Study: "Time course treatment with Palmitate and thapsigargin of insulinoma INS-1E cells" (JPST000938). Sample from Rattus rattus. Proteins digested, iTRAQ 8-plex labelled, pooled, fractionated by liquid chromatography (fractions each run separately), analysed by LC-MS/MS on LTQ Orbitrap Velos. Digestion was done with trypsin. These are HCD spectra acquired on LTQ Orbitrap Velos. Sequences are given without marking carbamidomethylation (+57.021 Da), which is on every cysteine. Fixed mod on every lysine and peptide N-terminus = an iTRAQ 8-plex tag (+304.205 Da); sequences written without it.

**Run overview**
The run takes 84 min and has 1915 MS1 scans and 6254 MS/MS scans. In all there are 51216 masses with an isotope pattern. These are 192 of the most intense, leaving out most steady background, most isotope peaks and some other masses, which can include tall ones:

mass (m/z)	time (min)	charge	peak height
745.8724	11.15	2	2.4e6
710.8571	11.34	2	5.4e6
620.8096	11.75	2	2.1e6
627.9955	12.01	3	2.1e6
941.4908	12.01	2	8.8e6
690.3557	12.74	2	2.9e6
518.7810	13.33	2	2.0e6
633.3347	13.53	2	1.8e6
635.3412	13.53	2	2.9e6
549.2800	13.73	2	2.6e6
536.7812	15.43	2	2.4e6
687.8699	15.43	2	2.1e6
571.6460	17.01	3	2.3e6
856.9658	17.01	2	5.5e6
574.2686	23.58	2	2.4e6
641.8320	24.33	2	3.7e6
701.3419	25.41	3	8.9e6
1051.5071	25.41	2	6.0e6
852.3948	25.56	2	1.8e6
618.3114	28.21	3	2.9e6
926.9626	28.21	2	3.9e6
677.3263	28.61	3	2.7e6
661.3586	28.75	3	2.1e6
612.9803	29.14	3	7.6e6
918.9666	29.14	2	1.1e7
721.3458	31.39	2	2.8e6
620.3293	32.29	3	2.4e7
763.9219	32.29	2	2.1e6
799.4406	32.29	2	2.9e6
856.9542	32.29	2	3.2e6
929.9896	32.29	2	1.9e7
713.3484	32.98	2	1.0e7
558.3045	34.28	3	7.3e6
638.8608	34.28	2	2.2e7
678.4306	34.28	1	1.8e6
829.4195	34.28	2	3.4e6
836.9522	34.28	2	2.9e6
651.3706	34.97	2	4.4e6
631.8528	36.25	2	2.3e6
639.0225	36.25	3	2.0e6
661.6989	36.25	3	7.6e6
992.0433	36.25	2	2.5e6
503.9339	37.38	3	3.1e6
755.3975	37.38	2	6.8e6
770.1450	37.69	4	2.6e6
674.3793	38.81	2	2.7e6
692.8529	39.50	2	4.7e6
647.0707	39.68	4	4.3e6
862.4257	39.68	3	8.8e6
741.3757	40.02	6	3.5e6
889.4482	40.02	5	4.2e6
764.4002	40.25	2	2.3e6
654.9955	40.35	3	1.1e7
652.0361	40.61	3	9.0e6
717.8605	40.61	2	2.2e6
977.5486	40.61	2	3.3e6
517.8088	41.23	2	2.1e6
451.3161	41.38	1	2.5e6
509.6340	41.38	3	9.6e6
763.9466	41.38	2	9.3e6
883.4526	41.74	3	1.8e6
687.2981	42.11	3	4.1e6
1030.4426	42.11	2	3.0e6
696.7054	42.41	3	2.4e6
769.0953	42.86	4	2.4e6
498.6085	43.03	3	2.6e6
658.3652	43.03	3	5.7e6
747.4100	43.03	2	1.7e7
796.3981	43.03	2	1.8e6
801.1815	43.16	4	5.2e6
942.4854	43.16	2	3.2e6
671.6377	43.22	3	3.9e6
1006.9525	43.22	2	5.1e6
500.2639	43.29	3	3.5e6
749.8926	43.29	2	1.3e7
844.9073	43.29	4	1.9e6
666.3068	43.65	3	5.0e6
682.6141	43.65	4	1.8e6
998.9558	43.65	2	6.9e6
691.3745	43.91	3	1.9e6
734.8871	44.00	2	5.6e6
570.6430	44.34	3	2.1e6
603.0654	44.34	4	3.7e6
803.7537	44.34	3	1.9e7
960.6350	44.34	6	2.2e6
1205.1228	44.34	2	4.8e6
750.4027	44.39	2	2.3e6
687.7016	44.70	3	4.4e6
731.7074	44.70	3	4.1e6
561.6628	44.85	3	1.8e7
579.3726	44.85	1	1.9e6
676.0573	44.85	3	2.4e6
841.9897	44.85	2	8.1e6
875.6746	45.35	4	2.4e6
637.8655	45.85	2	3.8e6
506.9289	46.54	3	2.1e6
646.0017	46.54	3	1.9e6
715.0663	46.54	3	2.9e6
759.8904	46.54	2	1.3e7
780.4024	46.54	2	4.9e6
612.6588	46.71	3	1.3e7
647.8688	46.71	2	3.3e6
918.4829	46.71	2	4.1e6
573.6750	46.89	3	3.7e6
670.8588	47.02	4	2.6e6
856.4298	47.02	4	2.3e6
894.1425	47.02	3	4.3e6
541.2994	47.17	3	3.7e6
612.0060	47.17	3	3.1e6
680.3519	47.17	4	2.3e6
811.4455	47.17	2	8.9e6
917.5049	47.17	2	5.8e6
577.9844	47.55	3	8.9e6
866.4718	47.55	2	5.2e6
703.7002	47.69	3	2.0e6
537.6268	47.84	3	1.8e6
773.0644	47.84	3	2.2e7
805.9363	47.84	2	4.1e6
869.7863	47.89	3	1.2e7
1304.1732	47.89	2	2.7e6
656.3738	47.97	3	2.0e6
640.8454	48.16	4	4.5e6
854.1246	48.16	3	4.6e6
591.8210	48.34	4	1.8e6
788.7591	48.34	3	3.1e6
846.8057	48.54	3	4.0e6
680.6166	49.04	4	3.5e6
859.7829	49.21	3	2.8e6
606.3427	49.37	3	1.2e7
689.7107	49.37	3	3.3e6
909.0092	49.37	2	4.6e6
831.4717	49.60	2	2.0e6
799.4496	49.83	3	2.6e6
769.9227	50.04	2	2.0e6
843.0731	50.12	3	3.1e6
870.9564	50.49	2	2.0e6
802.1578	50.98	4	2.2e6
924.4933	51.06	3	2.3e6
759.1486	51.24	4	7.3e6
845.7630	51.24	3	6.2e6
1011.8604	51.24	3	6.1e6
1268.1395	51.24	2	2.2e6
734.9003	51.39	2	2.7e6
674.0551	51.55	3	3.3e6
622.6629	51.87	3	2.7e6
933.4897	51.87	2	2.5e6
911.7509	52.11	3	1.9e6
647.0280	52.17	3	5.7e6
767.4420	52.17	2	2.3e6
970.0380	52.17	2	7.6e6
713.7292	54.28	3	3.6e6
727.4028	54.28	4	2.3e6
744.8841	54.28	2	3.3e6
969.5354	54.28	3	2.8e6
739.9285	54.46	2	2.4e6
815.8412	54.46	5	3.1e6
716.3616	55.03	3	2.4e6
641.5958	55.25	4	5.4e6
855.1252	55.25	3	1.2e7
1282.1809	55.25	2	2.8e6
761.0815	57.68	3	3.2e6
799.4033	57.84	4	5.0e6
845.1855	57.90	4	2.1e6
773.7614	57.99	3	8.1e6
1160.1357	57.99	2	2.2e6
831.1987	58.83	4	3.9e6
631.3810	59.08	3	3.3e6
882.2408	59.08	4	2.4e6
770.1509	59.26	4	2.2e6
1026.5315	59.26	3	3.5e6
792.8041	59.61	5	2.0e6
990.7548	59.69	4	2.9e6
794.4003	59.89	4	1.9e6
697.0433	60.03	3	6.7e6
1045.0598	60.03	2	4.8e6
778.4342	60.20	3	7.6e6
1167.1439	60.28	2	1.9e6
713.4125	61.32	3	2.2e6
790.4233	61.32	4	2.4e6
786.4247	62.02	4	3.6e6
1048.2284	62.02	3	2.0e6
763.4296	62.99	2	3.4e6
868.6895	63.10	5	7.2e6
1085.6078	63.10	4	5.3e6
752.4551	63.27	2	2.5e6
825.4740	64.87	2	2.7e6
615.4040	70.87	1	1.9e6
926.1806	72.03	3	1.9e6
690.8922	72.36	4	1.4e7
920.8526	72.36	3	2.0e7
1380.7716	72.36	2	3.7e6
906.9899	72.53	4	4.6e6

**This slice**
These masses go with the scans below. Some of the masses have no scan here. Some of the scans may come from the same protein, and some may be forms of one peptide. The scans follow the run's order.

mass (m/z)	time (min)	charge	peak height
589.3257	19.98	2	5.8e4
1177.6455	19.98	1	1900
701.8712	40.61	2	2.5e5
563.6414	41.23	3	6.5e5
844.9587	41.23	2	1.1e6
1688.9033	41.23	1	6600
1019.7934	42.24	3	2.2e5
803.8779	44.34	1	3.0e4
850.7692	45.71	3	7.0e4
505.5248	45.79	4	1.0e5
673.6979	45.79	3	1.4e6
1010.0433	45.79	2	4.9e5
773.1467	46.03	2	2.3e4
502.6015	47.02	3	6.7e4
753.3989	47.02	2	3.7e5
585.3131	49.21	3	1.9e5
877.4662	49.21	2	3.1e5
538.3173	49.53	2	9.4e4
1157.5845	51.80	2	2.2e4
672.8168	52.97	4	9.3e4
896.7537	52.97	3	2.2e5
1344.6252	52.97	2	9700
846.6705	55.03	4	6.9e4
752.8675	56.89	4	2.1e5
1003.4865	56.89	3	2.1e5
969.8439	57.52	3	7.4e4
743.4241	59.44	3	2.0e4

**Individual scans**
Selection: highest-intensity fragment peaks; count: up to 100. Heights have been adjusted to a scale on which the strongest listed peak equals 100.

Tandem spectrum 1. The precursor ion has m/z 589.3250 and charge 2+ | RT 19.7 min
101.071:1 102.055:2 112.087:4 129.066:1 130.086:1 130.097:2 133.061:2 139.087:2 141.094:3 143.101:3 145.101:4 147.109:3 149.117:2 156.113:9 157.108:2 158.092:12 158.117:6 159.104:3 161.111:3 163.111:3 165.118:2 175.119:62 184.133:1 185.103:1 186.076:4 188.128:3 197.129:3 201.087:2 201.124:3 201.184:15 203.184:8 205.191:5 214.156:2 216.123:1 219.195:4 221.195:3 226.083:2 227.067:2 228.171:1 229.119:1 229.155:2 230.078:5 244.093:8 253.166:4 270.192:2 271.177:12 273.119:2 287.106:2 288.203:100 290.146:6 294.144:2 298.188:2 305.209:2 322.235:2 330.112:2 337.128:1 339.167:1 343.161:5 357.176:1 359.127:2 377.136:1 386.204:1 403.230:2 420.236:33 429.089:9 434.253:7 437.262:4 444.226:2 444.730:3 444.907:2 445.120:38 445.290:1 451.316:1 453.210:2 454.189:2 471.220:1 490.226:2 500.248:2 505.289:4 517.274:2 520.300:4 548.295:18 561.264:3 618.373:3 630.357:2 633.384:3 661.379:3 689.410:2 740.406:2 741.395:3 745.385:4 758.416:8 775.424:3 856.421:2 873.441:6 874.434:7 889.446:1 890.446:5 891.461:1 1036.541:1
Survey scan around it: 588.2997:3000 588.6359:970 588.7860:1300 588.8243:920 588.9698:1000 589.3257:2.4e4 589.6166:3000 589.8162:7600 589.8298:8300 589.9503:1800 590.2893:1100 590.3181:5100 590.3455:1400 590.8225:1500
Rank 1: DQINDIR, high
Protein: Cellular inhibitor of PP2A (Cip2a, D3ZF50, Rattus norvegicus)
Peaks accounted for: Q immonium (101.071); R-17 immonium (112.087); y1-18 (157.108); y1-17 (158.092); y1 (175.119); internal DI-28 (201.124); internal DI (229.119); internal ND (230.078); y2-18 (270.192); y2-17 (271.177); y2 (288.203); tag ion (305.209); internal IND (343.161); y3-17 (386.204); y3 (403.230); b1 (420.236); internal QIND (471.220); y4-17 (500.248); y4 (517.274); a2 (520.300); b2 (548.295); y5 (630.357); a3 (633.384); b3 (661.379); y6-18 (740.406); y6-17 (741.395); y6 (758.416); b4 (775.424); b5 (890.446); b5+i (891.461)

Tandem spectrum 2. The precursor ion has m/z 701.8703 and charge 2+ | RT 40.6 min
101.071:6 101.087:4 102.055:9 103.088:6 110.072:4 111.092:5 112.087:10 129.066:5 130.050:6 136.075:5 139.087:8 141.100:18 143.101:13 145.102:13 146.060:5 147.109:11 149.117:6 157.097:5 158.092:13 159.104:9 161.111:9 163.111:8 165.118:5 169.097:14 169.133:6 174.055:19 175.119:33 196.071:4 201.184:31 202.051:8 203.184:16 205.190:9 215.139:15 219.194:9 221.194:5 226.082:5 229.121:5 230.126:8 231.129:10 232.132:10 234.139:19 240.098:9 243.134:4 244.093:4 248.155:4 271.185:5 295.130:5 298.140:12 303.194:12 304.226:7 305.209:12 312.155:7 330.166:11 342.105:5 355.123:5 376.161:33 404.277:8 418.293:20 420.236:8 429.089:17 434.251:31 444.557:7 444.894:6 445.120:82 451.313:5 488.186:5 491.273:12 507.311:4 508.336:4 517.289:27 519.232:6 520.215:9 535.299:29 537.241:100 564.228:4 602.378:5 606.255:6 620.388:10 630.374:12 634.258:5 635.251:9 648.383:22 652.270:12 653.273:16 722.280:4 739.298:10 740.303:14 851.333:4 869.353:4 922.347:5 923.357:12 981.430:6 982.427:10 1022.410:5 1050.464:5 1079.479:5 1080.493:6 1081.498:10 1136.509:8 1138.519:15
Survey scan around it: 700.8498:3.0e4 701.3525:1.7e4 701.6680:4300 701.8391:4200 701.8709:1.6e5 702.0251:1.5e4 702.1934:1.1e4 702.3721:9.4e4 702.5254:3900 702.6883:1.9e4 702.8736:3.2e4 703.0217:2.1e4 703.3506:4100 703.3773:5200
Rank 1: no confident match

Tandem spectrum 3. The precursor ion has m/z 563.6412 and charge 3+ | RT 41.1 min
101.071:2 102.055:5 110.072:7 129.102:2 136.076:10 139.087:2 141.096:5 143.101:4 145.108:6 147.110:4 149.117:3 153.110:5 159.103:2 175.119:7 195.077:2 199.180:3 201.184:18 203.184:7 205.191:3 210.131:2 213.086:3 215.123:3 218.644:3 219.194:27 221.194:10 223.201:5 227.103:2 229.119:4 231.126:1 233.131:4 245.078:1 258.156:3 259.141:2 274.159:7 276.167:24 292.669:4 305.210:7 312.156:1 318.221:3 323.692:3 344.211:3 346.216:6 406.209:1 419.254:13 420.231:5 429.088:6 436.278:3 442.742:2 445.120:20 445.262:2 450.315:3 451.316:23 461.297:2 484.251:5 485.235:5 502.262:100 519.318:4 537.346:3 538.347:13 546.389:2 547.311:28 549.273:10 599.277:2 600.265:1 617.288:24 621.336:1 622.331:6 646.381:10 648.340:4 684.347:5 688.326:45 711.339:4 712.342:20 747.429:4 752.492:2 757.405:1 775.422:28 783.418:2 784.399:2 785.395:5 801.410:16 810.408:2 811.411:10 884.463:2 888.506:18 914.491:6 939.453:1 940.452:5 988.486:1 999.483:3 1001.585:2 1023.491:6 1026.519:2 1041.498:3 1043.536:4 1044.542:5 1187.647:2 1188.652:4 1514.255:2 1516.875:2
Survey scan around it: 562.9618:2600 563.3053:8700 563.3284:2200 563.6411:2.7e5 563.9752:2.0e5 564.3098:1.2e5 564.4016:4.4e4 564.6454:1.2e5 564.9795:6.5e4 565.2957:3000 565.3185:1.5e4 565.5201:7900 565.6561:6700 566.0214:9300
Rank 1: NQVELIADPETR, high
Protein: Polynucleotide kinase 3'-phosphatase (Pnkp, A0A0G2JUH4, Rattus norvegicus)
Peaks accounted for: Q immonium (101.071); E immonium (102.055); y1 (175.119); internal DP (213.086); internal PE (227.103); internal VE (229.119); y2-18 (258.156); y2-17 (259.141); y2 (276.167); tag ion (305.210); b1 (419.254); y4-18 (484.251); y4-17 (485.235); y4 (502.262); a2 (519.318); b2 (547.311); y5-18 (599.277); y5-17 (600.265); y5 (617.288); b3 (646.381); y6 (688.326); a4 (747.429); b4-18 (757.405); b4 (775.422); y7 (801.410); b5 (888.506); y8 (914.491); b6 (1001.585); y9-17 (1026.519); y9 (1043.536); y9+i (1044.542); b8 (1187.647)

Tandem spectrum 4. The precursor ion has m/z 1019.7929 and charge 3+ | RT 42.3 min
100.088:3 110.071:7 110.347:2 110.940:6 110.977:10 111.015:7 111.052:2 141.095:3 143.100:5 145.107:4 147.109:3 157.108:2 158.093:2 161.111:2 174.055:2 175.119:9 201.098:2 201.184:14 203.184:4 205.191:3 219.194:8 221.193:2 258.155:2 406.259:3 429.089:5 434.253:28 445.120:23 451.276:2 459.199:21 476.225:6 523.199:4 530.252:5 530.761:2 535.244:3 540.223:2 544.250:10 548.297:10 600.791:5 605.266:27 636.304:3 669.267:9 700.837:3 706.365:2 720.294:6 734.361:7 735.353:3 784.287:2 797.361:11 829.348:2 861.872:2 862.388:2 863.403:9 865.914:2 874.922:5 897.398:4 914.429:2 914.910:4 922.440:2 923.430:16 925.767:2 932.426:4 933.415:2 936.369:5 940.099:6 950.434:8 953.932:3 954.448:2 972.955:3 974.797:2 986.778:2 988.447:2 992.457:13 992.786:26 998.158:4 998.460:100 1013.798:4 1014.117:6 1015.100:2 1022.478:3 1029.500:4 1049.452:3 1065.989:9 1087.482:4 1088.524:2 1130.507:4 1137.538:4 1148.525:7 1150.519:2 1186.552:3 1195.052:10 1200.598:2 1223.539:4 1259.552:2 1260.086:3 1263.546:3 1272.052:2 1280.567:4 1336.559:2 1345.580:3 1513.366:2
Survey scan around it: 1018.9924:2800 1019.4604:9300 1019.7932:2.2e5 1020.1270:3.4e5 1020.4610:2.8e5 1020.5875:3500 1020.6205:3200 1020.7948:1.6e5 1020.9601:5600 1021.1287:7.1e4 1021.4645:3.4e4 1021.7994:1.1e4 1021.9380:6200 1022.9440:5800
Rank 1: no peptide assigned

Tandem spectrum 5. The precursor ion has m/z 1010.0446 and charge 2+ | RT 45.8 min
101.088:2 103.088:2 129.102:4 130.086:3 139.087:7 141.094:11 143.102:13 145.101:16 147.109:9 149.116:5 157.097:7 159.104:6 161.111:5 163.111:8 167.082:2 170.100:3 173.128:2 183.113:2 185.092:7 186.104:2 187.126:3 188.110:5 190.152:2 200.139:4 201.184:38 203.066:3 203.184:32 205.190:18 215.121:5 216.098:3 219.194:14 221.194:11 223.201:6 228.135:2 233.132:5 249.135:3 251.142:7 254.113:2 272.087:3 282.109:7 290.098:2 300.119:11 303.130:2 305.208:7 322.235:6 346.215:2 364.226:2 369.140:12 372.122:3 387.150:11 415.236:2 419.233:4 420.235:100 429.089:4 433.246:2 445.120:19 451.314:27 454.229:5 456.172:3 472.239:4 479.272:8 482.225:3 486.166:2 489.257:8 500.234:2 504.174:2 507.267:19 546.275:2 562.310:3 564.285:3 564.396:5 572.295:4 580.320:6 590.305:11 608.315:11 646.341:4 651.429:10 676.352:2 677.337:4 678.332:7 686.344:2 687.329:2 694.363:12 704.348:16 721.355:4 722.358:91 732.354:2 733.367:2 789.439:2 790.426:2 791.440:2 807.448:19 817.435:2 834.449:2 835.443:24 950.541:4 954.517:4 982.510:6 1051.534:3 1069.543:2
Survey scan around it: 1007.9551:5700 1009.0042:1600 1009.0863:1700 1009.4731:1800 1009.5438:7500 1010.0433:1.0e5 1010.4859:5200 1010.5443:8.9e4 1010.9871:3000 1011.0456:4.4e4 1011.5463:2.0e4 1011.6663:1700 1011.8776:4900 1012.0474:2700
Rank 1: DSTNIFSPSDSLK, high
Protein: Ataxin-10 (Atxn10, Q9ER24, Rattus norvegicus)
Peaks accounted for: internal SP-28 (157.097); internal SP-18 (167.082); internal SP (185.092); internal NI-28 (200.139); internal SD (203.066); internal TN (216.098); internal NI (228.135); internal SDS-18 (272.087); internal PSD-18 (282.109); internal SDS (290.098); internal PSD (300.119); internal STN (303.130); tag ion (305.208); internal SPSD (387.150); b1 (420.235); y1 (451.314); a2 (479.272); b2-18 (489.257); internal PSDSL (500.234); b2 (507.267); y2 (564.396); a3 (580.320); b3-18 (590.305); b3 (608.315); y3 (651.429); a4 (694.363); b4-18 (704.348); b4 (722.358); a5 (807.448); b5-18 (817.435); b5 (835.443); y6 (950.541); a6 (954.517); b6 (982.510); b7-18 (1051.534); b7 (1069.543)

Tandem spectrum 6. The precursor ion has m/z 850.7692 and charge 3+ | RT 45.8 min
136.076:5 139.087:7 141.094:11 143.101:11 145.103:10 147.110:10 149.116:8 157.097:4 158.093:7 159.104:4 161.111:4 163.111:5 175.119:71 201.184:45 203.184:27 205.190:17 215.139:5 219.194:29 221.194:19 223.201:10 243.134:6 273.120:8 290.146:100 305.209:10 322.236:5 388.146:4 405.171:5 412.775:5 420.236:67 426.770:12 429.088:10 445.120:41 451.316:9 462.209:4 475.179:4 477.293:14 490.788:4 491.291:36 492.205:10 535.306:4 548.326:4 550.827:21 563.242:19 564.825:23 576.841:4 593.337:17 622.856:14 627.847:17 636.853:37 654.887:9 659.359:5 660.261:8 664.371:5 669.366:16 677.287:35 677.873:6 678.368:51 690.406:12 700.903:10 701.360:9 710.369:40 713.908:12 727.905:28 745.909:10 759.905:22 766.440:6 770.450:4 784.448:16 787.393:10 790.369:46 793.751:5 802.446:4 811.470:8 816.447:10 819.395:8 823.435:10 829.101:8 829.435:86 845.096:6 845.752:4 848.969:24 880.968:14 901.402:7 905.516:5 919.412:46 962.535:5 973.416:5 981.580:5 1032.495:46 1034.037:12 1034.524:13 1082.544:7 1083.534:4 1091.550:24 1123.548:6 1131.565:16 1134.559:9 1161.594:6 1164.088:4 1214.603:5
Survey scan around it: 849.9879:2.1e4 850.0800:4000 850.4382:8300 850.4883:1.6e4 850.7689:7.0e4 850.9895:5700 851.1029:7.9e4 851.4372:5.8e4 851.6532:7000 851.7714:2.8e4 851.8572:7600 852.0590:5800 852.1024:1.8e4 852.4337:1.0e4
Rank 1: DKEFGSM[Oxidation]VLELNASDDR, high
Protein: Replication factor C subunit 5 (Rfc5, B5DF29, Rattus norvegicus)
Peaks accounted for: y1-17 (158.093); y1 (175.119); internal LE-28 (215.139); internal LE (243.134); y2-17 (273.120); y2 (290.146); tag ion (305.209); y3-17 (388.146); y3 (405.171); b1 (420.236); b2^2 (426.770); y4-17 (475.179); b3^2 (491.291); y4 (492.205); y5 (563.242); b4^2 (564.825); b5^2 (593.337); b6-18^2 (627.847); b6^2 (636.853); y6-17 (660.261); y6 (677.287); b7-18^2 (701.360); b7^2 (710.369); b8^2 (759.905); internal KEFG (766.440); y7 (790.369); b9^2 (816.447); parent-64^3 (829.435); parent-17^3 (845.096); b10^2 (880.968); y8-18 (901.402); y8 (919.412); b3 (981.580); y9 (1032.495); y10 (1131.565); y11-64 (1214.603)

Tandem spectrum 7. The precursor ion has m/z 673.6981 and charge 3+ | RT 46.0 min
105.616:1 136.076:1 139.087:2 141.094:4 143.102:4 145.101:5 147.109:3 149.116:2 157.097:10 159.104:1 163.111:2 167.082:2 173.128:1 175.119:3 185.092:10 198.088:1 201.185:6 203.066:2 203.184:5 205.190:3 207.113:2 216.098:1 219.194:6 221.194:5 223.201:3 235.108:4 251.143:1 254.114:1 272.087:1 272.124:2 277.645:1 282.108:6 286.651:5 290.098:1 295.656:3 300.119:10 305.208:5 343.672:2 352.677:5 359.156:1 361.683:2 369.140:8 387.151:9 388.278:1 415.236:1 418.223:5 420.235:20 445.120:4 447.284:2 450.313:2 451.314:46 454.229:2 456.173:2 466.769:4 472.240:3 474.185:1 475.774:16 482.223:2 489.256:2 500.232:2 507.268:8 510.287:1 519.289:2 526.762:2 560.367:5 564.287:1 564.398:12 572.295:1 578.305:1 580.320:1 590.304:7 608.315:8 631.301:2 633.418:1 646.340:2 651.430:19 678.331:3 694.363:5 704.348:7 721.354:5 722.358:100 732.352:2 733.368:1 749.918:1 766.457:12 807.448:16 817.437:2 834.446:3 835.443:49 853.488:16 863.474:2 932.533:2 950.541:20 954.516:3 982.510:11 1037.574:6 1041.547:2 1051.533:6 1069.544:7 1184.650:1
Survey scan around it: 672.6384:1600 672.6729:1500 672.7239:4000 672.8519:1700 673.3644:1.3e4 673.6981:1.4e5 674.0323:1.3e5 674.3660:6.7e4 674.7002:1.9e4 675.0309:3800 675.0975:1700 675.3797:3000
Same neutral mass as scan 5, at another charge and at about the same time. Recurring here: scan 5's b4, b5, b6, b7, y1, y2, y3 and y6.
Rank 1: DSTNIFSPSDSLK, high
Protein: Ataxin-10 (Atxn10, Q9ER24, Rattus norvegicus)
Peaks accounted for: internal SP-28 (157.097); internal SP-18 (167.082); internal SP (185.092); internal TN-18 (198.088); internal SD (203.066); internal FS-28 (207.113); internal TN (216.098); internal FS (235.108); internal SPS-18 (254.114); internal SDS-18 (272.087); internal SPS (272.124); internal PSD-18 (282.108); internal SDS (290.098); internal PSD (300.119); tag ion (305.208); internal SPSD (387.151); b1 (420.235); y1 (451.314); y6-18^2 (466.769); y6^2 (475.774); b2-18 (489.256); internal PSDSL (500.232); b2 (507.268); y7-18^2 (510.287); y7^2 (519.289); y2 (564.398); a3 (580.320); b3-18 (590.304); b3 (608.315); y3-18 (633.418); y3 (651.430); a4 (694.363); b4-18 (704.348); b4 (722.358); y4 (766.457); a5 (807.448); b5-18 (817.437); b5 (835.443); y5 (853.488); y6-18 (932.533); y6 (950.541); a6 (954.516); b6 (982.510); y7 (1037.574); a7 (1041.547); b7-18 (1051.533); b7 (1069.544); y8 (1184.650)

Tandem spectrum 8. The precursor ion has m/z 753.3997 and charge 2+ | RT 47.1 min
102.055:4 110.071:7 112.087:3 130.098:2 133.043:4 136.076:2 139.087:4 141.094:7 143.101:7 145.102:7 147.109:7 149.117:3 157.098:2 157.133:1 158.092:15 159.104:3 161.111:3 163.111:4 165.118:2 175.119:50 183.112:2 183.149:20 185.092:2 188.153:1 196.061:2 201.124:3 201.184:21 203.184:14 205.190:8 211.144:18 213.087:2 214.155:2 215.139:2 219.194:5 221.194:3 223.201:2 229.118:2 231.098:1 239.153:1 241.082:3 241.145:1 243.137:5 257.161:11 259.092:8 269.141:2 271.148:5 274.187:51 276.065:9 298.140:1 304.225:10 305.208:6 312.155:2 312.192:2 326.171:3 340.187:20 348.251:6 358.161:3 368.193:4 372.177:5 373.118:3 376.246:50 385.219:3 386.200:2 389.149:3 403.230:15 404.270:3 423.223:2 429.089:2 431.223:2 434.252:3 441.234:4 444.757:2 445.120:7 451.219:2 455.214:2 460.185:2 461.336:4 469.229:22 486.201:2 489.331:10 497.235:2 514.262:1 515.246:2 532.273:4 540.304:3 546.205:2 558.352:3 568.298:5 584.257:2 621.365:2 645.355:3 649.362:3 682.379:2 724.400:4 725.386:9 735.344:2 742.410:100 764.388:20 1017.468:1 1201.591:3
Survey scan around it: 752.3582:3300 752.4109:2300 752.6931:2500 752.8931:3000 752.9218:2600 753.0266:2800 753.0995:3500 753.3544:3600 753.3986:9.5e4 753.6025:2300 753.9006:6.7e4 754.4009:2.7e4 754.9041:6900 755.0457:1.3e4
Rank 1: ALCDPLEEVR, high
Protein: Stalled ribosome sensor GCN1 (Gcn1, F1LRI5, Rattus norvegicus)
Peaks accounted for: E immonium (102.055); R-17 immonium (112.087); C(cam) immonium (133.043); y1-17 (158.092); y1 (175.119); internal PL-28 (183.149); internal DP-28 (185.092); internal EV-28 (201.124); internal PL (211.144); internal DP (213.087); internal LE-28 (215.139); internal EV (229.118); internal EE-28 (231.098); internal EE-18 (241.082); internal LE (243.137); y2-17 (257.161); internal EE (259.092); y2 (274.187); internal CD (276.065); tag ion (305.208); internal DPL (326.171); internal PLE (340.187); a1 (348.251); internal EEV (358.161); internal LEE (372.177); internal CDP (373.118); b1 (376.246); y3-18 (385.219); y3-17 (386.200); internal LCD (389.149); y3 (403.230); internal DPLE (455.214); a2 (461.336); internal PLEE (469.229); internal LCDP (486.201); b2 (489.331); y4-18 (514.262); y4-17 (515.246); y4 (532.273); internal PLEEV (568.298); a3 (621.365); y5 (645.355); b3 (649.362); y6-18 (724.400); y6-17 (725.386); y6 (742.410); b4 (764.388); y8 (1017.468)

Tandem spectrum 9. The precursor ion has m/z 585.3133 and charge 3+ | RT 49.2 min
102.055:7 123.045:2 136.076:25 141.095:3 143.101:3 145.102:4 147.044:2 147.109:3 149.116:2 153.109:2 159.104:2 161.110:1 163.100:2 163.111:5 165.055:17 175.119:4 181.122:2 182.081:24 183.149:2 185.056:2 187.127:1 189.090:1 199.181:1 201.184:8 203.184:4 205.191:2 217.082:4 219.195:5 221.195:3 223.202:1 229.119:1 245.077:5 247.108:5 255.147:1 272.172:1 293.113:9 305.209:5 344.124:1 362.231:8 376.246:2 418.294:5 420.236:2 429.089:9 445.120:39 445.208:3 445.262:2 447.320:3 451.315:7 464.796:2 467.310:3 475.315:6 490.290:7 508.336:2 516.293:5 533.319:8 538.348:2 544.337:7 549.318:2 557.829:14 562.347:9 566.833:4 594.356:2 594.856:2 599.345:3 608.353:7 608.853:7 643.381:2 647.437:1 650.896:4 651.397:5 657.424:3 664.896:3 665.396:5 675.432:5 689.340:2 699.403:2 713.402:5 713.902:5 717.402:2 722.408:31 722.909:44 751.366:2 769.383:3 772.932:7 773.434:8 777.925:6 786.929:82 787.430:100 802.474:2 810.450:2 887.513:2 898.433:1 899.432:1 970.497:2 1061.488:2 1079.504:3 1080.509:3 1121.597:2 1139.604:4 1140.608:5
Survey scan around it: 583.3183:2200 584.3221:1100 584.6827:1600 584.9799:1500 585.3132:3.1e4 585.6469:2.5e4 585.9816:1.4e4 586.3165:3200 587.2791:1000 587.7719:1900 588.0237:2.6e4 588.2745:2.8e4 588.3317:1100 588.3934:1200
Rank 1: GLSIPRADTLDEY, high
Protein: U6 snRNA-associated Sm-like protein LSm1 (Lsm1, A0ABK0LWE5, Rattus norvegicus)
Peaks accounted for: E immonium (102.055); Y immonium (136.076); y1 (182.081); y2-18 (293.113); tag ion (305.209); b1 (362.231); a2 (447.320); b6^2 (464.796); b2 (475.315); b3-18 (544.337); b8-17^2 (549.318); b8^2 (557.829); b3 (562.347); b9-18^2 (599.345); b9^2 (608.353); b9^2+i (608.853); a4 (647.437); b4-18 (657.424); b10^2 (664.896); b10^2+i (665.396); b4 (675.432); b11-18^2 (713.402); b11-17^2 (713.902); b11^2 (722.408); b11^2+i (722.909); b12-18^2 (777.925); b12^2 (786.929); b12^2+i (787.430); y9-18 (1061.488); y9 (1079.504); y9+i (1080.509)

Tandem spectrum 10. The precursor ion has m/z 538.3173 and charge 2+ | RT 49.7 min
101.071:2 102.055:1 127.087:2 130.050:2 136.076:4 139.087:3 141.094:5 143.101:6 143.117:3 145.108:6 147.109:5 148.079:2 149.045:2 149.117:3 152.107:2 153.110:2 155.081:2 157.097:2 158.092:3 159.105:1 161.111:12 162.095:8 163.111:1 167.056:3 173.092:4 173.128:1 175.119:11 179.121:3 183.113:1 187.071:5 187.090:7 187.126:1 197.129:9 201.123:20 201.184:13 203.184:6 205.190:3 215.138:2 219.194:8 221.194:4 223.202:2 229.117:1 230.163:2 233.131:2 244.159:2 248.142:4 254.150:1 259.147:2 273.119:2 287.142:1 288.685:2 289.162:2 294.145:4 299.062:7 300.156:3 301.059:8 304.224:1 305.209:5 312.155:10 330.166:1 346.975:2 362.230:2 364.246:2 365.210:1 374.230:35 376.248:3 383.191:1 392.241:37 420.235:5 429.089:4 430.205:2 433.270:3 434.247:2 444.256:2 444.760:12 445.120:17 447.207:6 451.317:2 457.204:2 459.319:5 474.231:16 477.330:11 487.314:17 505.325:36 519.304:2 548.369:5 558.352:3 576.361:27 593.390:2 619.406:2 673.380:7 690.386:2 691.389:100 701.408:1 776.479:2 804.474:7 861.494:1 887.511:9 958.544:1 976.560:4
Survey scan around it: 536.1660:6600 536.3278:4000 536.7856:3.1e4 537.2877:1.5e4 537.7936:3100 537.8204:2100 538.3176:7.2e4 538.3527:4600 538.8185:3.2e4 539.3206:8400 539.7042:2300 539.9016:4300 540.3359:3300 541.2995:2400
Rank 1: unidentified

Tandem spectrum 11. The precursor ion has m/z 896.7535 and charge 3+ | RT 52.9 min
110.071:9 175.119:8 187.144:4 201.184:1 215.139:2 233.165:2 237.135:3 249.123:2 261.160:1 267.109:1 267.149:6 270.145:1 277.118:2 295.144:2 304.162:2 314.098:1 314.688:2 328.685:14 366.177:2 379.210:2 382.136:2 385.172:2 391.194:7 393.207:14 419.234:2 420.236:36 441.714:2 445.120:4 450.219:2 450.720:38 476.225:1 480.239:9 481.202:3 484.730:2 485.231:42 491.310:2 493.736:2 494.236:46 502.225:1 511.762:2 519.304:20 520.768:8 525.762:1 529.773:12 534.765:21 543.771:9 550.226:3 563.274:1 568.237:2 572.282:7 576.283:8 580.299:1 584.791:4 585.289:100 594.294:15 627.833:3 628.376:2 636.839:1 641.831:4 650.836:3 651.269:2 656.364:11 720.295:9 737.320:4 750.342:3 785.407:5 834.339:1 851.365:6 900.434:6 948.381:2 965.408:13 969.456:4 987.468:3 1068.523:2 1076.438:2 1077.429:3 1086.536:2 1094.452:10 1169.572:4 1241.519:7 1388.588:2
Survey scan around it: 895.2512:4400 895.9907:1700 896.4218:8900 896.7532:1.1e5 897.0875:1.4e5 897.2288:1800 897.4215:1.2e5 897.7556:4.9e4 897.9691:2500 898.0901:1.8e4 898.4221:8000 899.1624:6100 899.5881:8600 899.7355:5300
Rank 1: DVHEDSVTIFFENNW[Dioxidation]QSER, fairly high
Protein: FMR1 autosomal homolog 2 (Fxr2, A0A8J8YNR6, Rattus norvegicus)
Peaks accounted for: H immonium (110.071); y1 (175.119); internal TI-28 (187.144); internal TI (215.139); internal IF-28 (233.165); internal VH (237.135); internal FE-28 (249.123); internal IF (261.160); internal HE (267.109); internal FF-28 (267.149); internal FE (277.118); internal FF (295.144); y2 (304.162); b3^2 (328.685); internal VHE (366.177); internal HED (382.136); y3 (391.194); b4^2 (393.207); b1 (420.236); b5-18^2 (441.714); b5^2 (450.720); internal VHED (481.202); b6-18^2 (485.231); a2 (491.310); b6^2 (494.236); y4-17 (502.225); b2 (519.304); b7-18^2 (534.765); b7^2 (543.771); b8-18^2 (585.289); b8^2 (594.294); a3 (628.376); b9-18^2 (641.831); b9^2 (650.836); b3 (656.364); y5-17 (720.295); y5 (737.320); b4 (785.407); y6-17 (834.339); y6 (851.365); b5 (900.434); y7-17 (948.381); y7 (965.408); b6-18 (969.456); b6 (987.468); b7-18 (1068.523); y8-18 (1076.438); y8-17 (1077.429); b7 (1086.536); y8 (1094.452); b8-18 (1169.572); y9 (1241.519); y10 (1388.588)

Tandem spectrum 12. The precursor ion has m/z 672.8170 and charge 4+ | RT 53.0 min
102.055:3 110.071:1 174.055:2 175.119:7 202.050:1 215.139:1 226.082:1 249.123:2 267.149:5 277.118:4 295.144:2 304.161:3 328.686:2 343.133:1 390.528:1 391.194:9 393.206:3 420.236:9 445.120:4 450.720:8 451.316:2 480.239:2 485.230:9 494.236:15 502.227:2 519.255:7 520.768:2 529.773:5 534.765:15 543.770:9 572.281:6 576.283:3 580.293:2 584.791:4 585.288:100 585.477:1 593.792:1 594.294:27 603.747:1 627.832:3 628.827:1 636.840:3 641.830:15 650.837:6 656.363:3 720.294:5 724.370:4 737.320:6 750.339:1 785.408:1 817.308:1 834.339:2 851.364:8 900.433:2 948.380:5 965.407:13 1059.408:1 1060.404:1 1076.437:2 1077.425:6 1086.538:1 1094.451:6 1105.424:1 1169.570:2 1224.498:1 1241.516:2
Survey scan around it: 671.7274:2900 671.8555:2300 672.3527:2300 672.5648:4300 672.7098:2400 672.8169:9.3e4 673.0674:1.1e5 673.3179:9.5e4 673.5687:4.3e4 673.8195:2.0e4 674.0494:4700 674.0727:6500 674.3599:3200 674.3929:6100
Same neutral mass as scan 11, in a different charge state and at about the same time. Recurring here: scan 11's y1, y2, y3, y5, y6, y7, y8 and y9.
Rank 1: DVHEDSVTIFFENNW[Dioxidation]QSER, fairly high
Protein: FMR1 autosomal homolog 2 (Fxr2, A0A8J8YNR6, Rattus norvegicus)
Peaks accounted for: E immonium (102.055); H immonium (110.071); y1 (175.119); internal TI (215.139); internal FE-28 (249.123); internal FF-28 (267.149); internal FE (277.118); internal FF (295.144); y2 (304.161); b3^2 (328.686); y3 (391.194); b4^2 (393.206); b1 (420.236); b5^2 (450.720); b6-18^2 (485.230); b6^2 (494.236); y4-17 (502.227); y4 (519.255); b7-18^2 (534.765); b7^2 (543.770); b8-18^2 (585.288); b8^2 (594.294); b9-18^2 (641.830); b9^2 (650.837); b3 (656.363); y5-17 (720.294); b10^2 (724.370); y5 (737.320); b4 (785.408); y6-17 (834.339); y6 (851.364); b5 (900.433); y7-17 (948.380); y7 (965.407); y8-18 (1076.437); y8-17 (1077.425); b7 (1086.538); y8 (1094.451); b8-18 (1169.570); y9-17 (1224.498); y9 (1241.516)

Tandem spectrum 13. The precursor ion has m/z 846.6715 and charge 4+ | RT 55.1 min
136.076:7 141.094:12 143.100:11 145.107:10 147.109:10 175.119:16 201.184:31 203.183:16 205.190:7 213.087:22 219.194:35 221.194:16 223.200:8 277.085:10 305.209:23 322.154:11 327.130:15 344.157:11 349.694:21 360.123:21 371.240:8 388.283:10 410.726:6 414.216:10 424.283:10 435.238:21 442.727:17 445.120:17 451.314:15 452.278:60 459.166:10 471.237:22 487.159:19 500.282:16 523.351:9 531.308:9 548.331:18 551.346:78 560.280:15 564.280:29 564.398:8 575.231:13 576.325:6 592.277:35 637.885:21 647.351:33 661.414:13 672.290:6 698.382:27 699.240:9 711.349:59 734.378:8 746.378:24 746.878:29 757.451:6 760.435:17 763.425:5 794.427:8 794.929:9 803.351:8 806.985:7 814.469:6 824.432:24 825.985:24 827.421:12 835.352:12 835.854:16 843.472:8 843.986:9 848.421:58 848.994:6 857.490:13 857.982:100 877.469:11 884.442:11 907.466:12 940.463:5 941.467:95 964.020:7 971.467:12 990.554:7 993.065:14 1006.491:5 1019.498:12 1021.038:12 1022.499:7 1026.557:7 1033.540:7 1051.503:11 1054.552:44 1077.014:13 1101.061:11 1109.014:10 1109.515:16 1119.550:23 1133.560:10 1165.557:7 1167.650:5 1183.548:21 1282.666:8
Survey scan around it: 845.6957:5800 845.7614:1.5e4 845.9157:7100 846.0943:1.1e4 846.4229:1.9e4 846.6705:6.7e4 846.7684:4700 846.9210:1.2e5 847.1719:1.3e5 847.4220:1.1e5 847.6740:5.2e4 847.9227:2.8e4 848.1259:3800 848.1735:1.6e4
Rank 1: FVM[Oxidation]EGGLLDKPDNCPDMLFELM[Dioxidation]R, low; else FVM[Oxidation]EGGLLDKPDNCPDM[Dioxidation]LFELMR, very low
Protein: Insulin-like growth factor 1 receptor (Igf1r, P24062, Rattus norvegicus)
Peaks accounted for (first sequence): y1 (175.119); tag ion (305.209); internal PDN (327.130); a1 (424.283); b1 (452.278); internal PDNC (487.159); a2 (523.351); b2 (551.346); y9^2 (592.277); internal LDK (661.414); y10^2 (672.290); b3 (698.382); internal PDNCPD (699.240); b4-64 (763.425); b4 (827.421); y13^2 (835.352); y13^2+i (835.854); b10^2 (857.982); b6-64 (877.469); b5 (884.442); b6 (941.467); b12^2 (964.020); y7 (971.467); b7-64 (990.554); b13^2 (1021.038); a7 (1026.557); y14^2 (1051.503); b7 (1054.552); b14^2 (1101.061); y15^2 (1109.014); y15^2+i (1109.515); y16^2 (1165.557); b8 (1167.650); y9 (1183.548); b9 (1282.666)

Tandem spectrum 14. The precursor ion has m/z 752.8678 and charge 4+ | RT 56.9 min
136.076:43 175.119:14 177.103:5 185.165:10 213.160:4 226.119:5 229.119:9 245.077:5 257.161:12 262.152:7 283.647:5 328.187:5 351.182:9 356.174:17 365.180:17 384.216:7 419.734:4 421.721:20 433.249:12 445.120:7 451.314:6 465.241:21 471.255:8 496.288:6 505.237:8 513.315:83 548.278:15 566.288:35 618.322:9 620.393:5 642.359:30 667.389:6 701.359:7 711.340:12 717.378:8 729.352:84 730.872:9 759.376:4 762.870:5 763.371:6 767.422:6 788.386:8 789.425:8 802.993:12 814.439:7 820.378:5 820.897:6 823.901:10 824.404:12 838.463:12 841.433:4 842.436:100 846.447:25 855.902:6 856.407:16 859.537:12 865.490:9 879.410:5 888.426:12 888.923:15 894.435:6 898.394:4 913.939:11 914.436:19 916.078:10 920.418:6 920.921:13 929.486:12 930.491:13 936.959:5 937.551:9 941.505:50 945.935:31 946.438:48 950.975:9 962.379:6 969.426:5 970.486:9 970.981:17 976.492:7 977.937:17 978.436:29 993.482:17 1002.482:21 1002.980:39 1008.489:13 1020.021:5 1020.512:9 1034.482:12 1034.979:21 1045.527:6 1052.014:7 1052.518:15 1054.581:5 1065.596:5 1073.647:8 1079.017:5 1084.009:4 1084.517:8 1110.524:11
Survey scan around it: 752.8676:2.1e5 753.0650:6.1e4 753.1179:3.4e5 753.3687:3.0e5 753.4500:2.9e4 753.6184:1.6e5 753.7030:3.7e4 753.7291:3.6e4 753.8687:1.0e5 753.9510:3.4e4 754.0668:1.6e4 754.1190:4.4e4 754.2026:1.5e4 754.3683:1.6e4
Rank 1: CTYLVLDEADRM[Oxidation]LDM[Oxidation]GFEPQIR, high
Protein: RNA helicase (Ddx17, A6HSS3, Rattus norvegicus)
Peaks accounted for: Y immonium (136.076); y1 (175.119); internal LV-28 (185.165); internal LV (213.160); internal PQ (226.119); internal LD (229.119); internal DE (245.077); y4^2 (257.161); internal VLD (328.187); b1 (465.241); y4-17 (496.288); y4 (513.315); b2-18 (548.278); b2 (566.288); y5 (642.359); a3 (701.359); b3-18 (711.340); b3 (729.352); y12-64^2 (730.872); y12^2 (762.870); y12^2+i (763.371); y13-64^2 (788.386); y6 (789.425); a4 (814.439); y13^2 (820.378); y14-64^2 (823.901); y14-64^2+i (824.404); b4 (842.436); y7 (846.447); y14^2 (855.902); y15-64^2 (888.426); y15-64^2+i (888.923); b12^2 (894.435); y15^2 (920.418); y15^2+i (920.921); y8-64 (929.486); y8-64+i (930.491); b5 (941.505); y16-64^2 (945.935); y16-64^2+i (946.438); b13^2 (950.975); y16-17^2 (969.426); y16^2 (977.937); y16^2+i (978.436); y8 (993.482); y17-64^2 (1002.482); y17-64^2+i (1002.980); b14^2 (1008.489); y17^2 (1034.482); y17^2+i (1034.979); y18-64^2 (1052.014); y18-64^2+i (1052.518); b6 (1054.581); y18^2 (1084.009); y18^2+i (1084.517); b16^2 (1110.524)

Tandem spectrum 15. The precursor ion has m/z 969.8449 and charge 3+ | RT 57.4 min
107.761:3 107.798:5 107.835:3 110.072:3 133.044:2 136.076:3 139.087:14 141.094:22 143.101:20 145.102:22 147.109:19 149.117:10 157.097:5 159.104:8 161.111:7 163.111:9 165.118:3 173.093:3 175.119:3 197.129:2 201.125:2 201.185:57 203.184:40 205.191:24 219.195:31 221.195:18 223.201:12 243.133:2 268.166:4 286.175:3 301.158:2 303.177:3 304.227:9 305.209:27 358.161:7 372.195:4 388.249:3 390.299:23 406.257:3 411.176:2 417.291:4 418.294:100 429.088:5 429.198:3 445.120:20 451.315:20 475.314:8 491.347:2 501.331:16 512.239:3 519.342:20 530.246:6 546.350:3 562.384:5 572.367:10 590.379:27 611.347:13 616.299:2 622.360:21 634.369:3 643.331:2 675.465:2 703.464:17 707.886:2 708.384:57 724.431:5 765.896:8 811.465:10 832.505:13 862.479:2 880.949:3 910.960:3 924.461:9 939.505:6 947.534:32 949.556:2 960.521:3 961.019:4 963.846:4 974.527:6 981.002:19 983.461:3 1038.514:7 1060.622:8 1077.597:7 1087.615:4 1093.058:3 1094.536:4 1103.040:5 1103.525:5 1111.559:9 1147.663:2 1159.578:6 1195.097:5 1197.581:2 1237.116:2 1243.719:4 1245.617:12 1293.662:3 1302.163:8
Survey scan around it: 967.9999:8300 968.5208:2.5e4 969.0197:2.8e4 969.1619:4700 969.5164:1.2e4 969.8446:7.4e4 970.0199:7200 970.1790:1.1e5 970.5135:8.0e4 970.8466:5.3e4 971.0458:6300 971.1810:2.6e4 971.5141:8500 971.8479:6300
Rank 1: ITALEDISTEDGDRLYSLCK, high
Protein: Centromere/kinetochore protein zw10 homolog (Zw10, Q4V8C2, Rattus norvegicus)
Peaks accounted for: C(cam) immonium (133.044); Y immonium (136.076); internal TA (173.093); internal IS (201.125); internal LE (243.133); internal TAL-18 (268.166); internal TAL (286.175); tag ion (305.209); internal LED (358.161); a1 (390.299); b1 (418.294); internal ALED (429.198); y1 (451.315); a2 (491.347); b2-18 (501.331); b2 (519.342); a3 (562.384); b3-18 (572.367); b3 (590.379); y2 (611.347); y7^2 (622.360); a4 (675.465); b4 (703.464); y9^2 (708.384); y3 (724.431); y10^2 (765.896); y4 (811.465); b5 (832.505); y12^2 (880.949); b14^2 (910.960); y13^2 (924.461); b6 (947.534); parent-18^3 (963.846); y5 (974.527); y14^2 (981.002); y15^2 (1038.514); b7 (1060.622); y6 (1087.615); y16^2 (1103.040); y16^2+i (1103.525); b8 (1147.663); y17^2 (1159.578); y18^2 (1195.097); y19-17^2 (1237.116); y7 (1243.719); y19^2 (1245.617)

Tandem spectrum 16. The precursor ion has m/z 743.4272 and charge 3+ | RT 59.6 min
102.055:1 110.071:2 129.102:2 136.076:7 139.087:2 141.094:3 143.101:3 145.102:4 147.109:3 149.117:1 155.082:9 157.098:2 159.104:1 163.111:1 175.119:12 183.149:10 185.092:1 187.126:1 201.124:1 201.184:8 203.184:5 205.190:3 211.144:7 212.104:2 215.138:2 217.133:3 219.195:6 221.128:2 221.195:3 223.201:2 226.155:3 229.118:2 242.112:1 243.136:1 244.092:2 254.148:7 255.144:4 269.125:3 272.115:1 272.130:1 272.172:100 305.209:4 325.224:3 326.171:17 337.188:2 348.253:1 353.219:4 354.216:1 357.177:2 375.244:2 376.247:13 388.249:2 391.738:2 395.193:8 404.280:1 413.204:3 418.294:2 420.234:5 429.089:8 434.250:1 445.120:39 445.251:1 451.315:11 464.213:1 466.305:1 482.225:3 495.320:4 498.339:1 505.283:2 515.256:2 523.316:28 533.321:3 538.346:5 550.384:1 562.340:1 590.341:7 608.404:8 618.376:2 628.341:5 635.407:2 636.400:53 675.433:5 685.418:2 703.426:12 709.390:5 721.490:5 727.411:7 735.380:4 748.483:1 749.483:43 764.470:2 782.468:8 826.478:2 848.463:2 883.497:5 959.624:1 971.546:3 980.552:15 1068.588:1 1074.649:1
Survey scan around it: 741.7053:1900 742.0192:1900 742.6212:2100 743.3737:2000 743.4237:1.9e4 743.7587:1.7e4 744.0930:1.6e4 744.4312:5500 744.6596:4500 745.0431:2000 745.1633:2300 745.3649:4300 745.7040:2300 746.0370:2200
Rank 1: AFLIPLDSSPGVVLQDPR, high
Protein: Zinc finger CCCH type containing 6 (Predicted) (Zc3h6, A6HQ43, Rattus norvegicus)
Peaks accounted for: internal GV-28 (129.102); internal PG (155.082); internal GV (157.098); y1 (175.119); internal IP-28 (183.149); internal SP (185.092); internal LD-28 (201.124); internal IP (211.144); internal LD (229.118); internal SPG (242.112); internal QD (244.092); internal PGV (254.148); y2-17 (255.144); y2 (272.172); tag ion (305.209); internal PLD (326.171); a1 (348.253); internal PGVV (353.219); internal PGVV+i (354.216); internal LQD (357.177); b1 (376.247); internal PLDS (413.204); internal PGVVL (466.305); a2 (495.320); y4 (515.256); b2 (523.316); a3 (608.404); y5 (628.341); b3 (636.400); y6-18 (709.390); a4 (721.490); y6 (727.411); b4 (749.483); y7 (826.478); y8 (883.497); b6 (959.624); y9 (980.552); b7 (1074.649)

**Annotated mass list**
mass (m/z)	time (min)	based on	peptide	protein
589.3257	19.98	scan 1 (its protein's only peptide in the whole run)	DQINDIR	Cip2a (rests on one peptide)
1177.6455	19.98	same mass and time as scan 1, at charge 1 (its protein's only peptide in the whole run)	DQINDIR	Cip2a (rests on one peptide)
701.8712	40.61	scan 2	unknown	-
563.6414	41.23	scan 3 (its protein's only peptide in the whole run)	NQVELIADPETR	Pnkp (rests on one peptide)
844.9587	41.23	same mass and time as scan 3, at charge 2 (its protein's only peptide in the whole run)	NQVELIADPETR	Pnkp (rests on one peptide)
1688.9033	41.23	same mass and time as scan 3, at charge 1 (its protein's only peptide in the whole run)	NQVELIADPETR	Pnkp (rests on one peptide)
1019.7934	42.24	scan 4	unknown	-
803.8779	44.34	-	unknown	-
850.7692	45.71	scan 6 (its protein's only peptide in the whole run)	DKEFGSM[Oxidation]VLELNASDDR	Rfc5 (rests on one peptide)
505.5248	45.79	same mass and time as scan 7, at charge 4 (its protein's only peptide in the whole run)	DSTNIFSPSDSLK	Atxn10 (rests on one peptide)
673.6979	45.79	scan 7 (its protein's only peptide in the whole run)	DSTNIFSPSDSLK	Atxn10 (rests on one peptide)
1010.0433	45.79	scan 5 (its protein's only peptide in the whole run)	DSTNIFSPSDSLK	Atxn10 (rests on one peptide)
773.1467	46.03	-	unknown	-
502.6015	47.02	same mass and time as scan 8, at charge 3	ALCDPLEEVR	Gcn1
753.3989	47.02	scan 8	ALCDPLEEVR	Gcn1
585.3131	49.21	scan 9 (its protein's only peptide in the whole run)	GLSIPRADTLDEY	Lsm1 (rests on one peptide)
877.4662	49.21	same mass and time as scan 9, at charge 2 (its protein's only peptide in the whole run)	GLSIPRADTLDEY	Lsm1 (rests on one peptide)
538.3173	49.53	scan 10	unknown	-
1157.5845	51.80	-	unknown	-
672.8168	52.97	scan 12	DVHEDSVTIFFENNW[Dioxidation]QSER	Fxr2
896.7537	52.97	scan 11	DVHEDSVTIFFENNW[Dioxidation]QSER	Fxr2
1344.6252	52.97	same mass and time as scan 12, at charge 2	DVHEDSVTIFFENNW[Dioxidation]QSER	Fxr2
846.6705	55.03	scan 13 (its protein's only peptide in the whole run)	FVM[Oxidation]EGGLLDKPDNCPDMLFELM[Dioxidation]R (site uncertain)	Igf1r (rests on one peptide)
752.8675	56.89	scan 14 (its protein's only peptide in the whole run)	CTYLVLDEADRM[Oxidation]LDM[Oxidation]GFEPQIR	Ddx17 (rests on one peptide)
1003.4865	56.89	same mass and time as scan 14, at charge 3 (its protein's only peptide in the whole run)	CTYLVLDEADRM[Oxidation]LDM[Oxidation]GFEPQIR	Ddx17 (rests on one peptide)
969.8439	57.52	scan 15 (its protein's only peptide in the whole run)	ITALEDISTEDGDRLYSLCK	Zw10 (rests on one peptide)
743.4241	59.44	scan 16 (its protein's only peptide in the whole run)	AFLIPLDSSPGVVLQDPR	Zc3h6 (rests on one peptide)